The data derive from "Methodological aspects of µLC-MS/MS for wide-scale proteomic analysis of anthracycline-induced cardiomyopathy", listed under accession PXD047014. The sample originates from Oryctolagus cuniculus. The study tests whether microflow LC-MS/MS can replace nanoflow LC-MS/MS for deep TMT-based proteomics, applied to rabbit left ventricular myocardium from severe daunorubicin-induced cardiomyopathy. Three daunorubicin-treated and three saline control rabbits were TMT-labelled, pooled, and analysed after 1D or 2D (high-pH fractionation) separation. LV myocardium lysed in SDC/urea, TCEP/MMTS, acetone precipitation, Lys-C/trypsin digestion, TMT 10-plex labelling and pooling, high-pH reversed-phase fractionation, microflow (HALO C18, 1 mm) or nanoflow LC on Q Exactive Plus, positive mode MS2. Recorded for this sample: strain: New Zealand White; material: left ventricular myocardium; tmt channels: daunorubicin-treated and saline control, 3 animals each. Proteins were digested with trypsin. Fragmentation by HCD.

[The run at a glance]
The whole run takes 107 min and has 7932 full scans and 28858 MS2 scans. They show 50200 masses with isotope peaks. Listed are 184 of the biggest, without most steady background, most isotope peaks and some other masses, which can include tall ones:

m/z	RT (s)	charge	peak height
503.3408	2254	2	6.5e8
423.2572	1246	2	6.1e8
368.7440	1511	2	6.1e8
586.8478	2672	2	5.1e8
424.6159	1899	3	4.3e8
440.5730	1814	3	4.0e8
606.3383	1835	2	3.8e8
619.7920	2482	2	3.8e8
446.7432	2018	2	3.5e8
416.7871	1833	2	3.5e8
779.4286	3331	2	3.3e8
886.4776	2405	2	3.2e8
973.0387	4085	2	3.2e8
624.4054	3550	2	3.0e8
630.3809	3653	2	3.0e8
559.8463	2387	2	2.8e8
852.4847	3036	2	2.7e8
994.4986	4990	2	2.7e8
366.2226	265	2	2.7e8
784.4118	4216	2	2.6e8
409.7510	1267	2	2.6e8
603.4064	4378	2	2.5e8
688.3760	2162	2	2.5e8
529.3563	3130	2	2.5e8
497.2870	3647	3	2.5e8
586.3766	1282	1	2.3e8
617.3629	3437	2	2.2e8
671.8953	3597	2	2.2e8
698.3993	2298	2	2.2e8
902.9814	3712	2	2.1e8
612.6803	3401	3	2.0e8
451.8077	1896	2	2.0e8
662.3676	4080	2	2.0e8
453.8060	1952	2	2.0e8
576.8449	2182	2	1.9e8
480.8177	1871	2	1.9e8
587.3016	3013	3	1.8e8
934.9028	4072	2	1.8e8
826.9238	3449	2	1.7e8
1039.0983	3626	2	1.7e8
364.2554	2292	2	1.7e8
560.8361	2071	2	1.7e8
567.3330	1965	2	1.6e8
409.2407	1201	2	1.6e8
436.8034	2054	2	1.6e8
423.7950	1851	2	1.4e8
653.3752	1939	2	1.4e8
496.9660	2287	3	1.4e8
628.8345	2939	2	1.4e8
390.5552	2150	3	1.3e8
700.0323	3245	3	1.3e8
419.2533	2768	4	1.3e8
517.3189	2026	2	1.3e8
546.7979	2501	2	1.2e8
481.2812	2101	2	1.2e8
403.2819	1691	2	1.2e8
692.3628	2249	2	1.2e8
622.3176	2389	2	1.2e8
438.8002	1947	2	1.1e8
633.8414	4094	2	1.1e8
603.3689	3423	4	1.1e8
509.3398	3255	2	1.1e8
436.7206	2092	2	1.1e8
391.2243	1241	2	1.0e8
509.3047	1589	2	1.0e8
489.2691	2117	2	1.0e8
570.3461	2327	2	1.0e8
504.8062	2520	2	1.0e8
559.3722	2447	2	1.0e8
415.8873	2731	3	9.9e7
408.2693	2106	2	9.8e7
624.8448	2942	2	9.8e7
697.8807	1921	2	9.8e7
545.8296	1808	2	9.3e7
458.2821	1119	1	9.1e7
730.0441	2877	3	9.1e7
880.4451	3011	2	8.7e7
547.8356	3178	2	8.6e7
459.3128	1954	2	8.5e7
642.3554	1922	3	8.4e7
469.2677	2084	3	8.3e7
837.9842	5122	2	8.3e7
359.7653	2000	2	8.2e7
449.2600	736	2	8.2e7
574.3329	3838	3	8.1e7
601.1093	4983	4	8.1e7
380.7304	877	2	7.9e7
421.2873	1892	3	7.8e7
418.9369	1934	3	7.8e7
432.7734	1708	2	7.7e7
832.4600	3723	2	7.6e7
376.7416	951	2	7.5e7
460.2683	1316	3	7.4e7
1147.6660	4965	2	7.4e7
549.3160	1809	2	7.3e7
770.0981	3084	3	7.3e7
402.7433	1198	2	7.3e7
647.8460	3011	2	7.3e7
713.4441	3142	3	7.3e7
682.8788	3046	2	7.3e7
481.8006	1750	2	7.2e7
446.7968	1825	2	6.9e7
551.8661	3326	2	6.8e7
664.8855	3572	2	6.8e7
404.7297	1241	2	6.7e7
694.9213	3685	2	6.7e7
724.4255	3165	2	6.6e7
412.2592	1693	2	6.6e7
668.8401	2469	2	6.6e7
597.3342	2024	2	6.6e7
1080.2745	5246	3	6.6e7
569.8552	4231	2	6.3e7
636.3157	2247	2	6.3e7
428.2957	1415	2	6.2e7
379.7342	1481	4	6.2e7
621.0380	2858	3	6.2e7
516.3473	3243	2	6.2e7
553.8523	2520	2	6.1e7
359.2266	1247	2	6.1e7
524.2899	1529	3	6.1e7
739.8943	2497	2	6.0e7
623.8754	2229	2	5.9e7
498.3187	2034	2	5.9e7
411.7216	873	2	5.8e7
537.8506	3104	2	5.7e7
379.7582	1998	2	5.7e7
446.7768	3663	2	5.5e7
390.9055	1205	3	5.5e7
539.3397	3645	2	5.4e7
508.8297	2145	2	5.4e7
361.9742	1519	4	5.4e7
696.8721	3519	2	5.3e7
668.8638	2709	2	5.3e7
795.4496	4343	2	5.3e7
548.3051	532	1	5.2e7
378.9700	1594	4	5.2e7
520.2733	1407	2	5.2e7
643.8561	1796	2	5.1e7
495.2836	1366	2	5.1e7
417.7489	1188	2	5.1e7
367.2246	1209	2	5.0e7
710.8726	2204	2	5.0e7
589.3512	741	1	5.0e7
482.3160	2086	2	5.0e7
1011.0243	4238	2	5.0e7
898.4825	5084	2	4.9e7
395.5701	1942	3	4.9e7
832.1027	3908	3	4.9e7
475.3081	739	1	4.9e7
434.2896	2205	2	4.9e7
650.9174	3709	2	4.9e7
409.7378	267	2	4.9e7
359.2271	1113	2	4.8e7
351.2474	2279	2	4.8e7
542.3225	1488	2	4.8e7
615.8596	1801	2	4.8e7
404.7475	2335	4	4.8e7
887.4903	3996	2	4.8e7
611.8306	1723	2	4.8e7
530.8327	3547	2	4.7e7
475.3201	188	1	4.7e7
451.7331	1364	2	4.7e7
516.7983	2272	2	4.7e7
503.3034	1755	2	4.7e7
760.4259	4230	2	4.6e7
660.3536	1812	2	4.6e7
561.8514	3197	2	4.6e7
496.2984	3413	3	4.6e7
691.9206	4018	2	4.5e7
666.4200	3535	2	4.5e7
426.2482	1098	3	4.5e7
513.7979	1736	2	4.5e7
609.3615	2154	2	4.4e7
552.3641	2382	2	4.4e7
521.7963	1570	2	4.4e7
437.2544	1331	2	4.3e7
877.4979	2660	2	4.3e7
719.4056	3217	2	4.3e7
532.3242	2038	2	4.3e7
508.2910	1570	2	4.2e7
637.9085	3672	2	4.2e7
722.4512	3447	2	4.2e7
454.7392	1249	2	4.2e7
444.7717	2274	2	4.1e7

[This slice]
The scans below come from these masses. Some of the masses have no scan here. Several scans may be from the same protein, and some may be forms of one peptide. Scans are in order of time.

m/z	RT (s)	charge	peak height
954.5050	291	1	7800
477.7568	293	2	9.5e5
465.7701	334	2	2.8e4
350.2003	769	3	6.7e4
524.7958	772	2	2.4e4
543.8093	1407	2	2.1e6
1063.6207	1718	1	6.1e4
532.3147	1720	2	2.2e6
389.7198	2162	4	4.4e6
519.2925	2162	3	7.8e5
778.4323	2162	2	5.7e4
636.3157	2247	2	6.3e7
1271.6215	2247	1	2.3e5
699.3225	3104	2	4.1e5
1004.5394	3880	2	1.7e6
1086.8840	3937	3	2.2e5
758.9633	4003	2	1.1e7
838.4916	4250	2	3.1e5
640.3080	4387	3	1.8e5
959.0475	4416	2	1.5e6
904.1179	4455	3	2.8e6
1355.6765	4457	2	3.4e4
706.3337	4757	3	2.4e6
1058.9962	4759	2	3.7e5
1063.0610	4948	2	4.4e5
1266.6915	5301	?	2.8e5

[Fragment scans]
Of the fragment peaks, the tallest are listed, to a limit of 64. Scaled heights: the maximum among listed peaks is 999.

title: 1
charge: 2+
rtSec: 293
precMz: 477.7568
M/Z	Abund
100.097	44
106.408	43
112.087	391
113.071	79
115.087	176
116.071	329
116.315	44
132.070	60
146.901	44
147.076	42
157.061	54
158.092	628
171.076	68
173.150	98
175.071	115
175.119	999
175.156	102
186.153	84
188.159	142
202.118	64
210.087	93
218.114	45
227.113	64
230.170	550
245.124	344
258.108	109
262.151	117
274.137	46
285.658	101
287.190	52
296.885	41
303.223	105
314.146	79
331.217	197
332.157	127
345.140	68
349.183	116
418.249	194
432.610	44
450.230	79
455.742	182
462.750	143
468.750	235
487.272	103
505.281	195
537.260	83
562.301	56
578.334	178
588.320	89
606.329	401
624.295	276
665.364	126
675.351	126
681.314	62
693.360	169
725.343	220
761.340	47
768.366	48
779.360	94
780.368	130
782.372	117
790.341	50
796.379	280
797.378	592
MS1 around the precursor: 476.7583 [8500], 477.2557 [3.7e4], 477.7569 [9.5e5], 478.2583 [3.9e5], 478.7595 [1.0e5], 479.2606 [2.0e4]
Peak assignments:
175.119	y1 +R
262.151	y2 +S
349.183	y3 +S
450.230	y4 +T
537.260	y5 +S
624.295	y6 +S
331.217	b1 +[TMT6plex]-T
418.249	b2 +S
505.281	b3 +S
606.329	b4 +T
693.360	b5 +S
158.092	y1-NH3
245.124	y2-NH3
332.157	y3-NH3
487.272	b3-H2O
588.320	b4-H2O
675.351	b5-H2O
303.223	a1
578.334	a4
665.364	a5
468.750	parent-H2O++
147.076	int(SS-CO)
157.061	int(SS-H2O)
175.071	int(SS)
112.087	immonium R-NH3
230.170	tag ion
Call: [TMT6plex]-TSSTSSR
Chance of being right: 99%
From: Protein phosphatase inhibitor 2 (PPP1R2, P11845)

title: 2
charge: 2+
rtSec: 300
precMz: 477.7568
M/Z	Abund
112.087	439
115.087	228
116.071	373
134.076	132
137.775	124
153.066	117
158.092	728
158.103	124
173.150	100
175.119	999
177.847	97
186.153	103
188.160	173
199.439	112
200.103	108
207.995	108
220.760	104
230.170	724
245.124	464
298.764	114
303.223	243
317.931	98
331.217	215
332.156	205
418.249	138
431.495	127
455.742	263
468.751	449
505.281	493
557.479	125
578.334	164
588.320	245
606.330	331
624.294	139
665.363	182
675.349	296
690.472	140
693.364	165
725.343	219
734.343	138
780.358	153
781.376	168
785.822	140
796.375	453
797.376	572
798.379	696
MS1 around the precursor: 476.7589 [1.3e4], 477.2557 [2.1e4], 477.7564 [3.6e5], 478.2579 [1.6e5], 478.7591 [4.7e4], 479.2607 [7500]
The same precursor as scan 1 and at about the same time. Shared peaks include that scan's b1, b2, b3, b4, b5, y1 and y6.
Peak assignments:
175.119	y1 +R
624.294	y6
331.217	b1 +[TMT6plex]-T
418.249	b2 +S
505.281	b3 +S
606.330	b4 +T
693.364	b5 +S
158.092	y1-NH3
245.124	y2-NH3
332.156	y3-NH3
588.320	b4-H2O
675.349	b5-H2O
303.223	a1
578.334	a4
665.363	a5
468.751	parent-H2O++
112.087	immonium R-NH3
230.170	tag ion
Call: [TMT6plex]-TSSTSSR
Chance of being right: 95%
From: Protein phosphatase inhibitor 2 (PPP1R2, P11845)

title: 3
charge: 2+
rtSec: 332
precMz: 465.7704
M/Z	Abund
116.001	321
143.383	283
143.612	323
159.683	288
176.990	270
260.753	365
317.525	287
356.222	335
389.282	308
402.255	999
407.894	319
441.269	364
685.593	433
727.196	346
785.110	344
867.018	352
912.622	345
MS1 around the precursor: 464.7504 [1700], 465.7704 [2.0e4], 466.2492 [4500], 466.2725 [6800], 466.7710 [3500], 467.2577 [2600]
Peak assignments: no ion series assigned
Call: not identified

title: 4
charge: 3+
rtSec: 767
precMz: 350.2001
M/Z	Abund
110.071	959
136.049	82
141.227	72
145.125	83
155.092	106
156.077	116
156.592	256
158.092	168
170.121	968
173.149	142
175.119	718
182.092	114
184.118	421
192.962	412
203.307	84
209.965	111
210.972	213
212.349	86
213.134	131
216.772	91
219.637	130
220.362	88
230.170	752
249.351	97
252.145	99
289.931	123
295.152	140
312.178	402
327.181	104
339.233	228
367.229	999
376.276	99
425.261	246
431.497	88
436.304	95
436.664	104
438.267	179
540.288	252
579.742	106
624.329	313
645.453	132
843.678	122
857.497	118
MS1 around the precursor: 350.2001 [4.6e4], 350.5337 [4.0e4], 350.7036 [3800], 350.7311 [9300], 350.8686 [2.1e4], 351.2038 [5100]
Peak assignments:
175.119	y1 +R
312.178	y2 +H
156.592	y2++
425.261	y3 +L
213.134	y3++
540.288	y4 +D
367.229	b1 +[TMT6plex]-H
184.118	b1++
438.267	b2 +A
219.637	b2++
624.329	b4 +AD
158.092	y1-NH3
295.152	y2-NH3
339.233	a1
110.071	immonium H
230.170	tag ion
Call: [TMT6plex]-HAADLHR
Chance of being right: 99%
From: Oxidoreductase NAD-binding domain-containing protein 1 (OXNAD1, G1TAE0)

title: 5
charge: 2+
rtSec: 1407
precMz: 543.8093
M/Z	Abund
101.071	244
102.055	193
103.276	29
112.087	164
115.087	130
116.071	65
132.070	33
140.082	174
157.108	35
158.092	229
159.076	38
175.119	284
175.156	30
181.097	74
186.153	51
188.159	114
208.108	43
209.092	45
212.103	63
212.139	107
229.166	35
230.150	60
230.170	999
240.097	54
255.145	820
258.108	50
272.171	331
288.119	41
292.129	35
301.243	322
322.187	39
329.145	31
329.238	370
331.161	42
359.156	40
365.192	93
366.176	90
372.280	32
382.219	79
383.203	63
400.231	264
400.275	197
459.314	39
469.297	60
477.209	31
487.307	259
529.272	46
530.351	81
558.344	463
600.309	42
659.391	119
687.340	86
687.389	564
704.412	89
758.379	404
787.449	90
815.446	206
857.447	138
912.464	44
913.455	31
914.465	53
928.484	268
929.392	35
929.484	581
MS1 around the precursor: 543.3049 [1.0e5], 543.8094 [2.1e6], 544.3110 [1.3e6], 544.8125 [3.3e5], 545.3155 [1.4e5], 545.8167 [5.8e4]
Peak assignments:
175.119	y1 +R
272.171	y2 +P
400.231	y3 +Q
529.272	y4 +E
600.309	y5 +A
687.340	y6 +S
758.379	y7 +A
329.238	b1 +[TMT6plex]-V
400.275	b2 +A
487.307	b3 +S
558.344	b4 +A
687.389	b5 +E
815.446	b6 +Q
157.108	y1-H2O
158.092	y1-NH3
255.145	y2-NH3
382.219	y3-H2O
383.203	y3-NH3
469.297	b3-H2O
301.243	a1
372.280	a2
459.314	a3
530.351	a4
659.391	a5
787.449	a6
159.076	int(AS)
240.097	int(EQ-H2O)
258.108	int(EQ)
288.119	int(SAE)
329.145	int(AEQ)
359.156	int(ASAE)
101.071	immonium Q
102.055	immonium E
112.087	immonium R-NH3
230.170	tag ion
Call: [TMT6plex]-VASAEQPR
Chance of being right: 99%
From: Protein phosphatase inhibitor 2 (PPP1R2, P11845)

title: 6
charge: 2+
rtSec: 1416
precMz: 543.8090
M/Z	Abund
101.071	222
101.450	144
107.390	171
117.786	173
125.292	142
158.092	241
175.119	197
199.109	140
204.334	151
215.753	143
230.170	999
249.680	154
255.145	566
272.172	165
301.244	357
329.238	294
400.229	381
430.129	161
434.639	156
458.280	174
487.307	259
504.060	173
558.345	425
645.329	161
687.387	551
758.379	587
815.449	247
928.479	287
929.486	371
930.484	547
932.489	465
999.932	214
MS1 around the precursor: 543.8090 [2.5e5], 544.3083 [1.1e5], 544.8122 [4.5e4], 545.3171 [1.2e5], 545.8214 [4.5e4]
The same precursor as scan 5 and at about the same time. Recurring here: scan 5's b3, b4, b5, b6, y1, y2, y3 and y7.
Peak assignments:
175.119	y1 +R
272.172	y2 +P
400.229	y3 +Q
758.379	y7
329.238	b1 +[TMT6plex]-V
487.307	b3 +AS
558.345	b4 +A
687.387	b5 +E
815.449	b6 +Q
158.092	y1-NH3
255.145	y2-NH3
301.244	a1
101.071	immonium Q
230.170	tag ion
Call: [TMT6plex]-VASAEQPR
Chance of being right: 99%
From: Protein phosphatase inhibitor 2 (PPP1R2, P11845)

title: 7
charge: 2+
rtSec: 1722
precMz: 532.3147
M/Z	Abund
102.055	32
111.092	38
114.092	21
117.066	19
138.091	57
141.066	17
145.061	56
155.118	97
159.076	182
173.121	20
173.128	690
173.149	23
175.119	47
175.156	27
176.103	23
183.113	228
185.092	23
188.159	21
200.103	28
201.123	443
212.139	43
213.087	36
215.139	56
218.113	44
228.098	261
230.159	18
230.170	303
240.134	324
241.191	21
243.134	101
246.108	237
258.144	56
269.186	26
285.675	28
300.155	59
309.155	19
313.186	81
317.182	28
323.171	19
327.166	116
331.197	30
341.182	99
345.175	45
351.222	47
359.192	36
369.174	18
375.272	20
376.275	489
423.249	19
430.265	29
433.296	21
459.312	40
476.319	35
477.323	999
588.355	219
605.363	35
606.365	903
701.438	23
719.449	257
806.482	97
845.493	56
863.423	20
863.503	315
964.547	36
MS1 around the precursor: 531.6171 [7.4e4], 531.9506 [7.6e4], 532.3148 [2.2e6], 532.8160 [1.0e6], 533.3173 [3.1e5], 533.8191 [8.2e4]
Peak assignments:
376.275	y1 +K[TMT6plex]
477.323	y2 +T
606.365	y3 +E
719.449	y4 +L
806.482	y5 +S
863.503	y6 +G
964.547	y7 +T
201.123	b2 +VT
258.144	b3 +G
345.175	b4 +S
459.312	y2-H2O
588.355	y3-H2O
701.438	y4-H2O
351.222	y4-H2O++
845.493	y6-H2O
423.249	y6-H2O++
183.113	b2-H2O
240.134	b3-H2O
327.166	b4-H2O
173.128	a2
317.182	a4
117.066	int(GS-CO)
141.066	int(TG-H2O)
145.061	int(GS)
159.076	int(TG)
215.139	int(LE-CO)
228.098	int(TGS-H2O)
243.134	int(LE)
246.108	int(TGS)
359.192	int(TGSL)
102.055	immonium E
230.170	tag ion
Call: VTGSLETK[TMT6plex]
Chance of being right: 99%
From: Non-selective voltage-gated ion channel VDAC1 (VDAC1, Q9TT15)

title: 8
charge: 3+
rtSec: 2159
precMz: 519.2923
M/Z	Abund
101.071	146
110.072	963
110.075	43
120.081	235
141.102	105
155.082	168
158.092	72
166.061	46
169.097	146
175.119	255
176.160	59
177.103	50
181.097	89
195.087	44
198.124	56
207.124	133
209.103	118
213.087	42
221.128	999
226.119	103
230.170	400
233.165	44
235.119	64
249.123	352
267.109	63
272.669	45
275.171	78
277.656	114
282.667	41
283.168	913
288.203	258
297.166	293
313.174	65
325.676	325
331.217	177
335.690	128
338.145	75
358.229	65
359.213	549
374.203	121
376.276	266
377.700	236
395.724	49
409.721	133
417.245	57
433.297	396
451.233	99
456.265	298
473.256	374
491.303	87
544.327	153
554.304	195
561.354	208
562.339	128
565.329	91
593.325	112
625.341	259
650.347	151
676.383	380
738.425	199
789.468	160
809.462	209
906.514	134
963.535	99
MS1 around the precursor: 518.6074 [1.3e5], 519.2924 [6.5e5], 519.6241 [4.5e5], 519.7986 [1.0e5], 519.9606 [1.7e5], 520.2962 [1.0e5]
Peak assignments:
175.119	y1 +R
288.203	y2 +L
417.245	y3 +E
554.304	y4 +H
277.656	y4++
625.341	y5 +A
313.174	y5++
738.425	y6 +L
809.462	y7 +A
906.514	y8 +P
963.535	y9 +G
359.213	b1 +[TMT6plex]-E
456.265	b2 +P
593.325	b3 +H
297.166	b3++
650.347	b4 +G
325.676	b4++
374.203	b5++ +P
409.721	b6++ +A
158.092	y1-NH3
331.217	a1
565.329	a3
141.102	int(PA-CO)
155.082	int(GP)
169.097	int(PA)
195.087	int(HG)
207.124	int(PH-CO)
209.103	int(AH)
226.119	int(GPA)
235.119	int(PH)
267.109	int(HE)
338.145	int(AHE)
451.233	int(LAHE)
110.072	immonium H
230.170	tag ion
Call: [TMT6plex]-EPHGPALAHELR
Chance of being right: 99%
From: Methanethiol oxidase (SELENBP1, A0A5F9D1J7)

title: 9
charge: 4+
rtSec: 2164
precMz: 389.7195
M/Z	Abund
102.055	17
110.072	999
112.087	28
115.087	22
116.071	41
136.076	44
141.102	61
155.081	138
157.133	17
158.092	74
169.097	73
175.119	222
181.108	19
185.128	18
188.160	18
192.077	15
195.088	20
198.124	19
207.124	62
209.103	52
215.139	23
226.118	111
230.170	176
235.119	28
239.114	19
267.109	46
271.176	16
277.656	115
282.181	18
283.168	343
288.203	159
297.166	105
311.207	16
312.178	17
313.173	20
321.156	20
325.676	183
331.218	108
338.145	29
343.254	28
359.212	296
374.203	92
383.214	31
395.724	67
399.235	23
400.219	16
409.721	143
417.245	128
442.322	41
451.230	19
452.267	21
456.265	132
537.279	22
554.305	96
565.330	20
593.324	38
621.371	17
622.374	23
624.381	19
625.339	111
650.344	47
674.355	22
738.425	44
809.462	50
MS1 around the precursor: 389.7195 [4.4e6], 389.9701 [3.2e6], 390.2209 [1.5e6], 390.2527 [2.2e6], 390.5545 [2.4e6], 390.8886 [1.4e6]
The same neutral mass as scan 8, in a different charge state and at about the same time. Recurring here: that scan's y2, y3, y4, y4++, y5, y5++, y6 and y7.
Peak assignments:
175.119	y1 +R
288.203	y2 +L
417.245	y3 +E
554.305	y4 +H
277.656	y4++
625.339	y5 +A
313.173	y5++
738.425	y6 +L
809.462	y7 +A
359.212	b1 +[TMT6plex]-E
456.265	b2 +P
593.324	b3 +H
297.166	b3++
650.344	b4 +G
325.676	b4++
374.203	b5++ +P
409.721	b6++ +A
158.092	y1-NH3
271.176	y2-NH3
399.235	y3-H2O
400.219	y3-NH3
537.279	y4-NH3
331.218	a1
565.330	a3
141.102	int(PA-CO)
155.081	int(GP)
157.133	int(AL-CO)
169.097	int(PA)
181.108	int(AH-CO)
185.128	int(AL)
195.088	int(HG)
207.124	int(PH-CO)
209.103	int(AH)
226.118	int(GPA)
235.119	int(PH)
239.114	int(HE-CO)
267.109	int(HE)
282.181	int(PAL)
338.145	int(AHE)
451.230	int(LAHE)
102.055	immonium E
110.072	immonium H
112.087	immonium R-NH3
230.170	tag ion
Call: [TMT6plex]-EPHGPALAHELR
Chance of being right: 99%
From: Methanethiol oxidase (SELENBP1, A0A5F9D1J7)

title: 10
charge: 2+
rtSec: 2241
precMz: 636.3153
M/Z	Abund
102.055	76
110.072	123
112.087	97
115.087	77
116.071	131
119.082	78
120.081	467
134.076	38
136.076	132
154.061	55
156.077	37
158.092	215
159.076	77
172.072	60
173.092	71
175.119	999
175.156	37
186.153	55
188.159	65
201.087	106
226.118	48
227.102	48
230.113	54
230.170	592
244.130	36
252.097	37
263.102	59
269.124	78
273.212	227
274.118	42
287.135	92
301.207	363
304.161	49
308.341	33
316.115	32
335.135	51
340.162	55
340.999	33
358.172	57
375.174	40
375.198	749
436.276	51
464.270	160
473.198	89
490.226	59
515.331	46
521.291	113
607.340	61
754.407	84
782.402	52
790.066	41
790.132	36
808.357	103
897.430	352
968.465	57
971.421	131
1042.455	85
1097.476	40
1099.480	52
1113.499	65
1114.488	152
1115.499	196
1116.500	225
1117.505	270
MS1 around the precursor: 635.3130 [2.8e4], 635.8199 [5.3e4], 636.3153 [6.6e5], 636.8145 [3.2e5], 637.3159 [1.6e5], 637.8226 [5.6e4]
Peak assignments:
175.119	y1 +R
304.161	y2 +E
375.198	y3 +A
490.226	y4 +D
808.357	y7 +GNF
971.421	y8 +Y
301.207	b1 +[TMT6plex]-A
464.270	b2 +Y
521.291	b3 +G
782.402	b5 +NF
897.430	b6 +D
968.465	b7 +A
158.092	y1-NH3
287.135	y2-NH3
358.172	y3-NH3
473.198	y4-NH3
273.212	a1
436.276	a2
754.407	a5
172.072	int(GN)
173.092	int(AE-CO)
201.087	int(AE)
263.102	int(FD)
316.115	int(DAE)
335.135	int(YGN)
102.055	immonium E
112.087	immonium R-NH3
120.081	immonium F
136.076	immonium Y
230.170	tag ion
Call: [TMT6plex]-AYGNFDAER
Chance of being right: 99%
From: Annexin (ICE2, A0A5F9DEV8)

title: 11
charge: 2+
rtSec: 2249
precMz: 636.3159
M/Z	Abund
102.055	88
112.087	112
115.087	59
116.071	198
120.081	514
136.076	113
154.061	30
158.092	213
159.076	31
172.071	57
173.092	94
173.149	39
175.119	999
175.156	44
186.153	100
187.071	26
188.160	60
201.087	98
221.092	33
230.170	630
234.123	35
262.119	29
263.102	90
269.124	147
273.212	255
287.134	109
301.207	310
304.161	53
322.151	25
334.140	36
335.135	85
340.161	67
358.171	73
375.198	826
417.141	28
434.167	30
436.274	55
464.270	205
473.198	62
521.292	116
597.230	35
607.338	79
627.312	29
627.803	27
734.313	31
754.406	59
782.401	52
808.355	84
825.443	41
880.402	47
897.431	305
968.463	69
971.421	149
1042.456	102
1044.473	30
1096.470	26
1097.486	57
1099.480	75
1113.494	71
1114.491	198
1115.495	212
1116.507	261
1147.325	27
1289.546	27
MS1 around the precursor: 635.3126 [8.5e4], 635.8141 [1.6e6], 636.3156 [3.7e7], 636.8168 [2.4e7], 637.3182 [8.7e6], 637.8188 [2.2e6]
The same precursor as scan 10 and at about the same time. The peaks in common include that scan's b5, b6, b7, y1, y2, y3, y7 and y8.
Peak assignments:
175.119	y1 +R
304.161	y2 +E
375.198	y3 +A
808.355	y7
971.421	y8 +Y
301.207	b1 +[TMT6plex]-A
464.270	b2 +Y
521.292	b3 +G
782.401	b5 +NF
897.431	b6 +D
968.463	b7 +A
158.092	y1-NH3
287.134	y2-NH3
358.171	y3-NH3
473.198	y4-NH3
734.313	y6-NH3
880.402	b6-NH3
273.212	a1
436.274	a2
754.406	a5
627.312	parent-H2O++
627.803	parent-NH3++
159.076	int(DA-CO)
172.071	int(GN)
173.092	int(AE-CO)
187.071	int(DA)
201.087	int(AE)
221.092	int(YG)
234.123	int(NF-CO)
262.119	int(NF)
263.102	int(FD)
334.140	int(FDA)
335.135	int(YGN)
434.167	int(GNFD)
102.055	immonium E
112.087	immonium R-NH3
120.081	immonium F
136.076	immonium Y
230.170	tag ion
Call: [TMT6plex]-AYGNFDAER
Chance of being right: 99%
From: Annexin (ICE2, A0A5F9DEV8)

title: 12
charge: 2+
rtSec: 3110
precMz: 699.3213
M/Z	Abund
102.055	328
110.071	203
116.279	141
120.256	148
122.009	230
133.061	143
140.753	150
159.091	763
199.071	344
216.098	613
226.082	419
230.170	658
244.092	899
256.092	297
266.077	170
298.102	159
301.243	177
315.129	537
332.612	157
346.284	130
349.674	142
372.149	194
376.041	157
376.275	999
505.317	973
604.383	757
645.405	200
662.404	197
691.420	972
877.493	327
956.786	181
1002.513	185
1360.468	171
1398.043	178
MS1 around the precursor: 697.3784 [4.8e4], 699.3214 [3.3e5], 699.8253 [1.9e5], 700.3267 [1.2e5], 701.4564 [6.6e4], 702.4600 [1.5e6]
Peak assignments:
376.275	y1 +K[TMT6plex]
505.317	y2 +E
604.383	y3 +V
691.420	y4 +S
877.493	y5 +W
244.092	b2 +NE
315.129	b3 +A
372.149	b4 +G
226.082	b2-H2O
298.102	b3-NH3
216.098	a2
102.055	immonium E
159.091	immonium W
230.170	tag ion
Call: NEAGC[Methylthio]WSVEK[TMT6plex]
Chance of being right: 99%
From: Methanethiol oxidase (SELENBP1, A0A5F9D1J7)

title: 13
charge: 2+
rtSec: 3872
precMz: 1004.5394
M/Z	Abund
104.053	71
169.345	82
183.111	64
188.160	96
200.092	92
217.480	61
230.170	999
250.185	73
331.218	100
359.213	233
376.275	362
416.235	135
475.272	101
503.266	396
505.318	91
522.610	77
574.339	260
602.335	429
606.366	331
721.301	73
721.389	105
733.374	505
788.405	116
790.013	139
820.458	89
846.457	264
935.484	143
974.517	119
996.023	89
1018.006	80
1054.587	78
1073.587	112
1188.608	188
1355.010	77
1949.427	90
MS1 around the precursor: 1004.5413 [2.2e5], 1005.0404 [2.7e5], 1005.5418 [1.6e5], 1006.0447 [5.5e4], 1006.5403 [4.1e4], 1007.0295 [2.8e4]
Peak assignments:
376.275	y1 +K[TMT6plex]
505.318	y2 +E
606.366	y3 +T
721.389	y4 +D
820.458	y5 +V
935.484	y6 +D
359.213	b1 +[TMT6plex]-E
416.235	b2 +G
503.266	b3 +S
602.335	b4 +V
733.374	b5 +M
846.457	b6 +L
974.517	b7 +Q
1073.587	b8 +V
1188.608	b9 +D
788.405	y12-NH3++
331.218	a1
475.272	a3
574.339	a4
996.023	parent-NH3++
104.053	immonium M
230.170	tag ion
Call: [TMT6plex]-EGSVMLQVDVDTEK[TMT6plex]
Chance of being right: 99%
From: Methanethiol oxidase (SELENBP1, A0A5F9D1J7)

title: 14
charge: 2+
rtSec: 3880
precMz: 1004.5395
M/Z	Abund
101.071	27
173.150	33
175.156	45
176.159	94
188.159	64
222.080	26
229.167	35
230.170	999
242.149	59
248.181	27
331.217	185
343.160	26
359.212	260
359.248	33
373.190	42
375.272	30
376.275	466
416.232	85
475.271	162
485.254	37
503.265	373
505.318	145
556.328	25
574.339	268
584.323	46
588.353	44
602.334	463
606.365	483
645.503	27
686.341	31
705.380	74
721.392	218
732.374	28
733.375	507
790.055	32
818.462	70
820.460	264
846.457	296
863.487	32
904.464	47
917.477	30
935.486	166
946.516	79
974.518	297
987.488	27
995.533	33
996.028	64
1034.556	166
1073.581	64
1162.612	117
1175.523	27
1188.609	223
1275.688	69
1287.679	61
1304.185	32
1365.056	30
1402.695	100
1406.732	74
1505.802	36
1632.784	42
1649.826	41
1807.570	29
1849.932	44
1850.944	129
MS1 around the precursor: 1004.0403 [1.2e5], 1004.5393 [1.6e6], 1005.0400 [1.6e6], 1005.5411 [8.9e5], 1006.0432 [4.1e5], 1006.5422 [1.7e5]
The same precursor as scan 13 and at about the same time. Shared peaks include that scan's b8, b9, y1, y2, y3, y4, y5 and y6.
Peak assignments:
376.275	y1 +K[TMT6plex]
505.318	y2 +E
606.365	y3 +T
721.392	y4 +D
820.460	y5 +V
935.486	y6 +D
1034.556	y7 +V
1162.612	y8 +Q
1275.688	y9 +L
1406.732	y10 +M
1505.802	y11 +V
359.212	b1 +[TMT6plex]-E
416.232	b2 +G
503.265	b3 +S
602.334	b4 +V
733.375	b5 +M
846.457	b6 +L
974.518	b7 +Q
1073.581	b8 +V
1188.609	b9 +D
1287.679	b10 +V
1402.695	b11 +D
1632.784	b13 +TE
359.248	y1-NH3
588.353	y3-H2O
917.477	y6-H2O
485.254	b3-H2O
584.323	b4-H2O
331.217	a1
475.271	a3
574.339	a4
705.380	a5
818.462	a6
946.516	a7
995.533	parent-H2O++
996.028	parent-NH3++
242.149	int(LQ)
343.160	int(QVD)
373.190	int(MLQ)
101.071	immonium Q
230.170	tag ion
Call: [TMT6plex]-EGSVMLQVDVDTEK[TMT6plex]
Chance of being right: 99%
From: Methanethiol oxidase (SELENBP1, A0A5F9D1J7)

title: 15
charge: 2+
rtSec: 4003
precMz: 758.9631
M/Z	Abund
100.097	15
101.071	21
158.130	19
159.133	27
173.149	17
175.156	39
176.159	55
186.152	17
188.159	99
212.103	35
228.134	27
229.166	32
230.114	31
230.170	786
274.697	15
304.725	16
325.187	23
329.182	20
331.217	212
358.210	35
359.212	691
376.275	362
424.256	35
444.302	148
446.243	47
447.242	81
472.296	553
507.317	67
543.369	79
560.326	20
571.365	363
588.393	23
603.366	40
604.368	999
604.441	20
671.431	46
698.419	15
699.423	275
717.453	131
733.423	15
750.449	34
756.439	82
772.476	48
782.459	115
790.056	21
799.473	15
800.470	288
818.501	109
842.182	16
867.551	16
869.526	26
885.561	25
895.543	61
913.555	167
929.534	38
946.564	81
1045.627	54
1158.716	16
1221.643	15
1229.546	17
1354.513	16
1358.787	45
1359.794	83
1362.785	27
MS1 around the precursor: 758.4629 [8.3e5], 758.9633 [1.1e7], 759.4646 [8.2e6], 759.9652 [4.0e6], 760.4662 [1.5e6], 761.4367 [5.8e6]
Peak assignments:
376.275	y1 +K[TMT6plex]
507.317	y2 +M
604.368	y3 +P
717.453	y4 +L
818.501	y5 +T
946.564	y6 +Q
1045.627	y7 +V
1158.716	y8 +L
359.212	b1 +[TMT6plex]-E
472.296	b2 +L
571.365	b3 +V
699.423	b4 +Q
800.470	b5 +T
913.555	b6 +L
929.534	y6-NH3
782.459	b5-H2O
895.543	b6-H2O
331.217	a1
444.302	a2
543.369	a3
671.431	a4
772.476	a5
885.561	a6
750.449	parent-NH3++
212.103	int(QT-H2O)
228.134	int(VQ)
230.114	int(QT)
329.182	int(VQT)
101.071	immonium Q
230.170	tag ion
Call: [TMT6plex]-ELVQTLPMK[TMT6plex]
Chance of being right: 99%
From: Methanethiol oxidase (SELENBP1, A0A5F9D1J7)

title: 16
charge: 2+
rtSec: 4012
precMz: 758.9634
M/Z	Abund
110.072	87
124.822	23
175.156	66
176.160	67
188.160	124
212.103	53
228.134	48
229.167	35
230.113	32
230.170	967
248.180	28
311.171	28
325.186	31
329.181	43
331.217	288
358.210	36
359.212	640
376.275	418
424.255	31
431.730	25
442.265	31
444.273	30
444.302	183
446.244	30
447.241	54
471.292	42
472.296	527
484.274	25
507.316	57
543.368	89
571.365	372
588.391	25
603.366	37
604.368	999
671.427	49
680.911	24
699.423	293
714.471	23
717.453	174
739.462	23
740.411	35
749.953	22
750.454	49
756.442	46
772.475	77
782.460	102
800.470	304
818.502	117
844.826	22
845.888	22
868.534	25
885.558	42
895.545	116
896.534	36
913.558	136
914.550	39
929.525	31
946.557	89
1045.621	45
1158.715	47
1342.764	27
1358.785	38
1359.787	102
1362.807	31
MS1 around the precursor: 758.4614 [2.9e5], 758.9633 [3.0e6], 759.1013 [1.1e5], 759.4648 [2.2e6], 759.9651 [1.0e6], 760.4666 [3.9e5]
The same precursor as scan 15 and at about the same time. Recurring here: scan 15's y1, y2, y3, y4, y5, y6, y7 and y8.
Peak assignments:
376.275	y1 +K[TMT6plex]
507.316	y2 +M
604.368	y3 +P
717.453	y4 +L
818.502	y5 +T
946.557	y6 +Q
1045.621	y7 +V
1158.715	y8 +L
359.212	b1 +[TMT6plex]-E
472.296	b2 +L
571.365	b3 +V
699.423	b4 +Q
800.470	b5 +T
913.558	b6 +L
929.525	y6-NH3
782.460	b5-H2O
895.545	b6-H2O
896.534	b6-NH3
331.217	a1
444.302	a2
543.368	a3
671.427	a4
772.475	a5
885.558	a6
749.953	parent-H2O++
750.454	parent-NH3++
212.103	int(QT-H2O)
228.134	int(VQ)
230.113	int(QT)
311.171	int(VQT-H2O)
329.181	int(VQT)
442.265	int(LVQT)
230.170	tag ion
Call: [TMT6plex]-ELVQTLPMK[TMT6plex]
Chance of being right: 99%
From: Methanethiol oxidase (SELENBP1, A0A5F9D1J7)

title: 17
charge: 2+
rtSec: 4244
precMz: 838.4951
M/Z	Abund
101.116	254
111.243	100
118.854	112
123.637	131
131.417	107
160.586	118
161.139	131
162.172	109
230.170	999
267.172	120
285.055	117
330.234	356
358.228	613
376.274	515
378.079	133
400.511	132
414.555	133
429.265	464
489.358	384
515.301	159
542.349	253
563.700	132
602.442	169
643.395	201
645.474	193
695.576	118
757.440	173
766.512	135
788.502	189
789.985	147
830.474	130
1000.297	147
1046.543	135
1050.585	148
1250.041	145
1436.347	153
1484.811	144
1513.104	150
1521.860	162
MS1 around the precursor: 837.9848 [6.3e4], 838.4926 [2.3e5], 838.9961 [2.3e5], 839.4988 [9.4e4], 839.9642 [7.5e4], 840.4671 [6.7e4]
Peak assignments:
376.274	y1 +K[TMT6plex]
489.358	y2 +L
602.442	y3 +I
788.502	y5 +GE
358.228	b1 +[TMT6plex]-Q
429.265	b2 +A
542.349	b3 +L
643.395	b4 +T
757.440	b5 +N
330.234	a1
230.170	tag ion
Call: [TMT6plex]-QALTNMGEILK[TMT6plex]
Chance of being right: 99%
From: 2-iminobutanoate/2-iminopropanoate deaminase (LOC100353046, A0A5F9DJ89)

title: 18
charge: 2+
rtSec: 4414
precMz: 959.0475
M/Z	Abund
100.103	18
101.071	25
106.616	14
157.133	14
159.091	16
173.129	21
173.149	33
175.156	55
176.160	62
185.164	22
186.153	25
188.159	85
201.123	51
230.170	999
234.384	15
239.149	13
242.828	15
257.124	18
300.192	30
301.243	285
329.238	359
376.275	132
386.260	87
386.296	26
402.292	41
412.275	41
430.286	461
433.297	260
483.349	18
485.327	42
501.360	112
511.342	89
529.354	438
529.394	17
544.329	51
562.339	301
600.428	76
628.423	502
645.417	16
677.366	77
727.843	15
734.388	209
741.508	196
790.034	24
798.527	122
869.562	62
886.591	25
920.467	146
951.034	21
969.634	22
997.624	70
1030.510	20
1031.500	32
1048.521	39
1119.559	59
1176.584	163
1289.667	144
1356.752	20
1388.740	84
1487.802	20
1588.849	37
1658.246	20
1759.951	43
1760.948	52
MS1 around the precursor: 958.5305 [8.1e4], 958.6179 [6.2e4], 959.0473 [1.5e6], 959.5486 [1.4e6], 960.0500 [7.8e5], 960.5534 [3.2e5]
Peak assignments:
376.275	y1 +K[TMT6plex]
433.297	y2 +G
1487.802	y12
430.286	b2 +[TMT6plex]-TV
529.354	b3 +V
628.423	b4 +V
412.275	b2-H2O
511.342	b3-H2O
402.292	a2
501.360	a3
600.428	a4
230.170	tag ion
Call: [TMT6plex]-TVVVAAHC[Methylthio]VTDLGK[TMT6plex]
Chance of being right: 70%
Runners-up: [TMT6plex]-VTVVAAHC[Methylthio]VTDLGK[TMT6plex] - 20%
The peaks leave doubt about the order of one residue pair.
From: Inactive serine protease PAMR1 (PAMR1, A0A5F9DP77), if the peptide is right

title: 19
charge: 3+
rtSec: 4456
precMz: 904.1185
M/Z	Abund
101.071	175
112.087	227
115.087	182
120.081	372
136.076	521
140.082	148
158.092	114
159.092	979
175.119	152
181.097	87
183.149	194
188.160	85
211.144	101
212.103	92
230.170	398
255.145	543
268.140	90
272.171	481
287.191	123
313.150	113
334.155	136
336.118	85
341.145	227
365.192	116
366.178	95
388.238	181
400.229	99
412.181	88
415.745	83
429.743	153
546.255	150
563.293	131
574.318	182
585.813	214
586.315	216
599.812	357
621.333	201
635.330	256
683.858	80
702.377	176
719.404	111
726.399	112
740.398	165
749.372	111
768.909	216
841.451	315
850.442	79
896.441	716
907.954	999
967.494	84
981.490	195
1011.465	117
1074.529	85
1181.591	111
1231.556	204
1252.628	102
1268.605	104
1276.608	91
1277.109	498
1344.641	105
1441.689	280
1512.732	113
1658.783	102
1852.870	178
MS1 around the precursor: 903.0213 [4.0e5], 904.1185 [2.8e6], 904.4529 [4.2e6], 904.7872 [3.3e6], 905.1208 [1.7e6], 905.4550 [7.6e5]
Peak assignments:
175.119	y1 +R
272.171	y2 +P
400.229	y3 +Q
563.293	y4 +Y
749.372	y5 +W
896.441	y6 +F
1011.465	y7 +D
1231.556	y9 +GY
1344.641	y10 +L
1441.689	y11 +P
1512.732	y12 +A
1852.870	y16
287.191	b1 +[TMT6plex]-G
388.238	b2 +T
574.318	b3 +W
702.377	b4 +Q
429.743	b5++ +R
599.812	b9++
635.330	b10++ +A
683.858	b11++ +P
740.398	b12++ +L
768.909	b13++ +G
850.442	b14++ +Y
907.954	b15++ +D
981.490	b16++ +F
1074.529	b17++ +W
1268.605	b20++ +YQP
158.092	y1-NH3
255.145	y2-NH3
841.451	b5-NH3
1181.591	b9-NH3
1252.628	b10-NH3
183.149	int(PL-CO)
211.144	int(PL)
212.103	int(PGG)
334.155	int(FW)
336.118	int(GYD)
341.145	int(PGGE)
412.181	int(PGGEA)
546.255	int(PLGYD)
101.071	immonium Q
112.087	immonium R-NH3
120.081	immonium F
136.076	immonium Y
159.092	immonium W
230.170	tag ion
Call: [TMT6plex]-GTWQRPGGEAPLGYDFWYQPR
Chance of being right: 99%
From: Methanethiol oxidase (SELENBP1, A0A5F9D1J7)

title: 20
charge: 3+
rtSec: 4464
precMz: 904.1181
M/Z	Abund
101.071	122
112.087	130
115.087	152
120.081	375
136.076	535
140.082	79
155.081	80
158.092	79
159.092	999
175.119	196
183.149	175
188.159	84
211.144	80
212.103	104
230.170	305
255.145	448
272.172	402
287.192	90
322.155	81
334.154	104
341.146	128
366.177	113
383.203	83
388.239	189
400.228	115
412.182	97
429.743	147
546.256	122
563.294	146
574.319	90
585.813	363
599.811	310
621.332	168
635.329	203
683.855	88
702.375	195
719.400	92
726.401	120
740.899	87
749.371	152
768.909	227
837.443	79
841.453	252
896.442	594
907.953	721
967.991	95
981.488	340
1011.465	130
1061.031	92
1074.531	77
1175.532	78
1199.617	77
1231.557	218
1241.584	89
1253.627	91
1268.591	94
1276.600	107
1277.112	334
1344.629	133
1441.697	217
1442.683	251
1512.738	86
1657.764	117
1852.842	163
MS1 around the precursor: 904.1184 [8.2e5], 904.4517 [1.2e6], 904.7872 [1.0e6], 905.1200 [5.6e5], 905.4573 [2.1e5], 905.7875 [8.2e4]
Same precursor as scan 19 and at about the same time. Recurring here: scan 19's y5, y6, y7, y9, y10, y11, y12 and y16.
Peak assignments:
175.119	y1 +R
272.172	y2 +P
400.228	y3 +Q
563.294	y4 +Y
749.371	y5 +W
896.442	y6 +F
1011.465	y7 +D
1231.557	y9 +GY
1344.629	y10 +L
1441.697	y11 +P
1512.738	y12 +A
1852.842	y16
287.192	b1 +[TMT6plex]-G
388.239	b2 +T
574.319	b3 +W
702.375	b4 +Q
429.743	b5++ +R
599.811	b9++
635.329	b10++ +A
683.855	b11++ +P
768.909	b13++ +LG
907.953	b15++ +YD
981.488	b16++ +F
1074.531	b17++ +W
158.092	y1-NH3
255.145	y2-NH3
383.203	y3-NH3
841.453	b5-NH3
155.081	int(PG)
183.149	int(PL-CO)
211.144	int(PL)
212.103	int(PGG)
334.154	int(FW)
341.146	int(PGGE)
412.182	int(PGGEA)
546.256	int(PLGYD)
101.071	immonium Q
112.087	immonium R-NH3
120.081	immonium F
136.076	immonium Y
159.092	immonium W
230.170	tag ion
Call: [TMT6plex]-GTWQRPGGEAPLGYDFWYQPR
Chance of being right: 99%
From: Methanethiol oxidase (SELENBP1, A0A5F9D1J7)

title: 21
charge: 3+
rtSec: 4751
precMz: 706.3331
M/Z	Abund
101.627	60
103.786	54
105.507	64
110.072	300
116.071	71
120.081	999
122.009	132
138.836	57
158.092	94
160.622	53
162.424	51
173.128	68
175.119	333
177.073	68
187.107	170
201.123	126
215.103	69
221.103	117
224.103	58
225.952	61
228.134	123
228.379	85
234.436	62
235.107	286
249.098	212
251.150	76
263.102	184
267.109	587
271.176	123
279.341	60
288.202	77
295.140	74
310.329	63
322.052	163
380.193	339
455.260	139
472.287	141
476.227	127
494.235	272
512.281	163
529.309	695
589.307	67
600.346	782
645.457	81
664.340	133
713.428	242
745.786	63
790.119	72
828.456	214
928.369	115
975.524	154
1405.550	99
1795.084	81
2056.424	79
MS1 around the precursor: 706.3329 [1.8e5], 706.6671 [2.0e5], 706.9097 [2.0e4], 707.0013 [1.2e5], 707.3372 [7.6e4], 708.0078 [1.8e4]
Peak assignments:
175.119	y1 +R
288.202	y2 +I
472.287	y4 +PS
529.309	y5 +G
600.346	y6 +A
713.428	y7 +I
828.456	y8 +D
975.524	y9 +F
267.109	b2 +EH
380.193	b3 +I
494.235	b4 +N
664.340	b6 +LG
928.369	b8 +C[Methylthio]D
158.092	y1-NH3
271.176	y2-NH3
455.260	y4-NH3
228.134	y4-NH3++
512.281	y5-NH3
249.098	b2-H2O
476.227	b4-H2O
589.307	b5-H2O
173.128	int(SI-CO)
187.107	int(DV-CO)
201.123	int(SI)
215.103	int(DV)
235.107	int(DF-CO)
251.150	int(HI)
263.102	int(DF)
322.052	int(GC[Methylthio]D)
110.072	immonium H
120.081	immonium F
Call: EHINLGC[Methylthio]DVDFDIAGPSIR
Chance of being right: 99%
From: Non-selective voltage-gated ion channel VDAC1 (VDAC1, Q9TT15)

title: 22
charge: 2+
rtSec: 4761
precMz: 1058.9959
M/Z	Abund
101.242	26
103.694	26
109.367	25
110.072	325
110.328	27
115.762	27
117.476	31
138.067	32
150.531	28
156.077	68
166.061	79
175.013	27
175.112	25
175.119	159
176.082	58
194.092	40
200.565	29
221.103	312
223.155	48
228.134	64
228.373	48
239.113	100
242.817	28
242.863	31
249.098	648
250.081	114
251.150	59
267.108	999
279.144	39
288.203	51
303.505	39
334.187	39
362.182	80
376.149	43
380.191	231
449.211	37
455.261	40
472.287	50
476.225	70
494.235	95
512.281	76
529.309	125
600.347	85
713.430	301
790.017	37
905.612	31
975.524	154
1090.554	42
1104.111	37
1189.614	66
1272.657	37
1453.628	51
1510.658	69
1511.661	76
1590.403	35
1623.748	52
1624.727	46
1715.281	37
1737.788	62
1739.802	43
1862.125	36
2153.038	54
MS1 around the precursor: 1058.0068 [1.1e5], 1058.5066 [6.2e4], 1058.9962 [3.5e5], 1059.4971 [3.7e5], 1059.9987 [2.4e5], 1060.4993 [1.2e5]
The same neutral mass as scan 21, at another charge and at about the same time. The peaks in common include scan 21's b4, y1, y2, y4, y5, y6, y7 and y9.
Peak assignments:
175.119	y1 +R
288.203	y2 +I
472.287	y4 +PS
529.309	y5 +G
600.347	y6 +A
713.430	y7 +I
975.524	y9 +FD
1090.554	y10 +D
1189.614	y11 +V
1510.658	y14 +GC[Methylthio]D
1623.748	y15 +L
1737.788	y16 +N
267.108	b2 +EH
380.191	b3 +I
494.235	b4 +N
455.261	y4-NH3
512.281	y5-NH3
249.098	b2-H2O
362.182	b3-H2O
476.225	b4-H2O
239.113	a2
223.155	int(HI-CO)
228.134	int(IN)
251.150	int(HI)
110.072	immonium H
1511.661	y14 13C
Call: EHINLGC[Methylthio]DVDFDIAGPSIR
Chance of being right: 99%
From: Non-selective voltage-gated ion channel VDAC1 (VDAC1, Q9TT15)

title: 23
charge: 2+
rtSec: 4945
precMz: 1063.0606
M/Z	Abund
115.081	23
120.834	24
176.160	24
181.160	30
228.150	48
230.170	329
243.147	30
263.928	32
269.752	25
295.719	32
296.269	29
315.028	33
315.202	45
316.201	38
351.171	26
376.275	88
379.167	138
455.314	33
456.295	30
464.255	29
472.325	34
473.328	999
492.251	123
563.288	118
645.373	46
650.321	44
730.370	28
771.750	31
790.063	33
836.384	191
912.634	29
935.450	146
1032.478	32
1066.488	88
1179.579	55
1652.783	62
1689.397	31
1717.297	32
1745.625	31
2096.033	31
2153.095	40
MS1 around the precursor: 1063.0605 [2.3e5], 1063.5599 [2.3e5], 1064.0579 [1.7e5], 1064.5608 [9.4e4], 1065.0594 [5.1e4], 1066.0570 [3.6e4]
Peak assignments:
376.275	y1 +K[TMT6plex]
473.328	y2 +P
645.373	y4 +GD
379.167	b1 +[TMT6plex]-C[Methylthio]
492.251	b2 +L
563.288	b3 +A
650.321	b4 +S
836.384	b6 +GE
935.450	b7 +V
1066.488	b8 +M
1179.579	b9 +I
1652.783	b14
455.314	y2-H2O
351.171	a1
464.255	a2
230.170	tag ion
Call: [TMT6plex]-C[Methylthio]LASGEVMISTLGDPK[TMT6plex]
Chance of being right: 99%
From: Methanethiol oxidase (SELENBP1, A0A5F9D1J7)

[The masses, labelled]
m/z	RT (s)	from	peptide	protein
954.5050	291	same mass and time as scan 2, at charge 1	[TMT6plex]-TSSTSSR	PPP1R2
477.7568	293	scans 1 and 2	[TMT6plex]-TSSTSSR	PPP1R2
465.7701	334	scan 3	unknown	-
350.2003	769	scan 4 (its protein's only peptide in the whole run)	[TMT6plex]-HAADLHR	OXNAD1 (rests on one peptide)
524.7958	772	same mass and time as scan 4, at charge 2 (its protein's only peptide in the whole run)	[TMT6plex]-HAADLHR	OXNAD1 (rests on one peptide)
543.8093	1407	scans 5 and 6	[TMT6plex]-VASAEQPR	PPP1R2
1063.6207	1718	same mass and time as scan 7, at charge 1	VTGSLETK[TMT6plex]	VDAC1
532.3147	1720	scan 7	VTGSLETK[TMT6plex]	VDAC1
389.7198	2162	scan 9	[TMT6plex]-EPHGPALAHELR	SELENBP1
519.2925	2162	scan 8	[TMT6plex]-EPHGPALAHELR	SELENBP1
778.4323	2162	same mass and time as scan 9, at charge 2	[TMT6plex]-EPHGPALAHELR	SELENBP1
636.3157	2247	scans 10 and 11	[TMT6plex]-AYGNFDAER	ICE2
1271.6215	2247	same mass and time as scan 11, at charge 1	[TMT6plex]-AYGNFDAER	ICE2
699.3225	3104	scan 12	NEAGC[Methylthio]WSVEK[TMT6plex]	SELENBP1
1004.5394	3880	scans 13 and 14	[TMT6plex]-EGSVMLQVDVDTEK[TMT6plex]	SELENBP1
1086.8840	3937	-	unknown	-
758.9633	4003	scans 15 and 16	[TMT6plex]-ELVQTLPMK[TMT6plex]	SELENBP1
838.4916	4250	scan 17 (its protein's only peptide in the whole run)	[TMT6plex]-QALTNMGEILK[TMT6plex]	2-iminobutanoate/2-iminopropanoate deaminase (A0A5F9DJ89) (rests on one peptide)
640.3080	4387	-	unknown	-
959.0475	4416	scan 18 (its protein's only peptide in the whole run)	[TMT6plex]-TVVVAAHC[Methylthio]VTDLGK[TMT6plex] (uncertain)	PAMR1, if the peptide is right (rests on one peptide)
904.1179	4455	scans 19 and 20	[TMT6plex]-GTWQRPGGEAPLGYDFWYQPR	SELENBP1
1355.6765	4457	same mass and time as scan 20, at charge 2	[TMT6plex]-GTWQRPGGEAPLGYDFWYQPR	SELENBP1
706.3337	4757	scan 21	EHINLGC[Methylthio]DVDFDIAGPSIR	VDAC1
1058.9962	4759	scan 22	EHINLGC[Methylthio]DVDFDIAGPSIR	VDAC1
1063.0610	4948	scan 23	[TMT6plex]-C[Methylthio]LASGEVMISTLGDPK[TMT6plex]	SELENBP1
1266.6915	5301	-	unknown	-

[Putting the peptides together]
- Scans 1, 2, 5 and 6: 2 peptides of Protein phosphatase inhibitor 2 (PPP1R2, P11845). These scans cover residues 19-33 of its 205 residues.
- Scans 7, 21 and 22: 2 peptides of Non-selective voltage-gated ion channel VDAC1 (VDAC1, Q9TT15). These scans cover residues 54-61 and 121-139 of its 283 residues.
- Scans 8, 9, 12, 13, 14, 15, 16, 19, 20 and 23: 6 peptides of Methanethiol oxidase (SELENBP1, A0A5F9D1J7). These scans cover residues 166-181, 200-220, 262-270, 305-314, 445-458 and 474-485 of its 497 residues.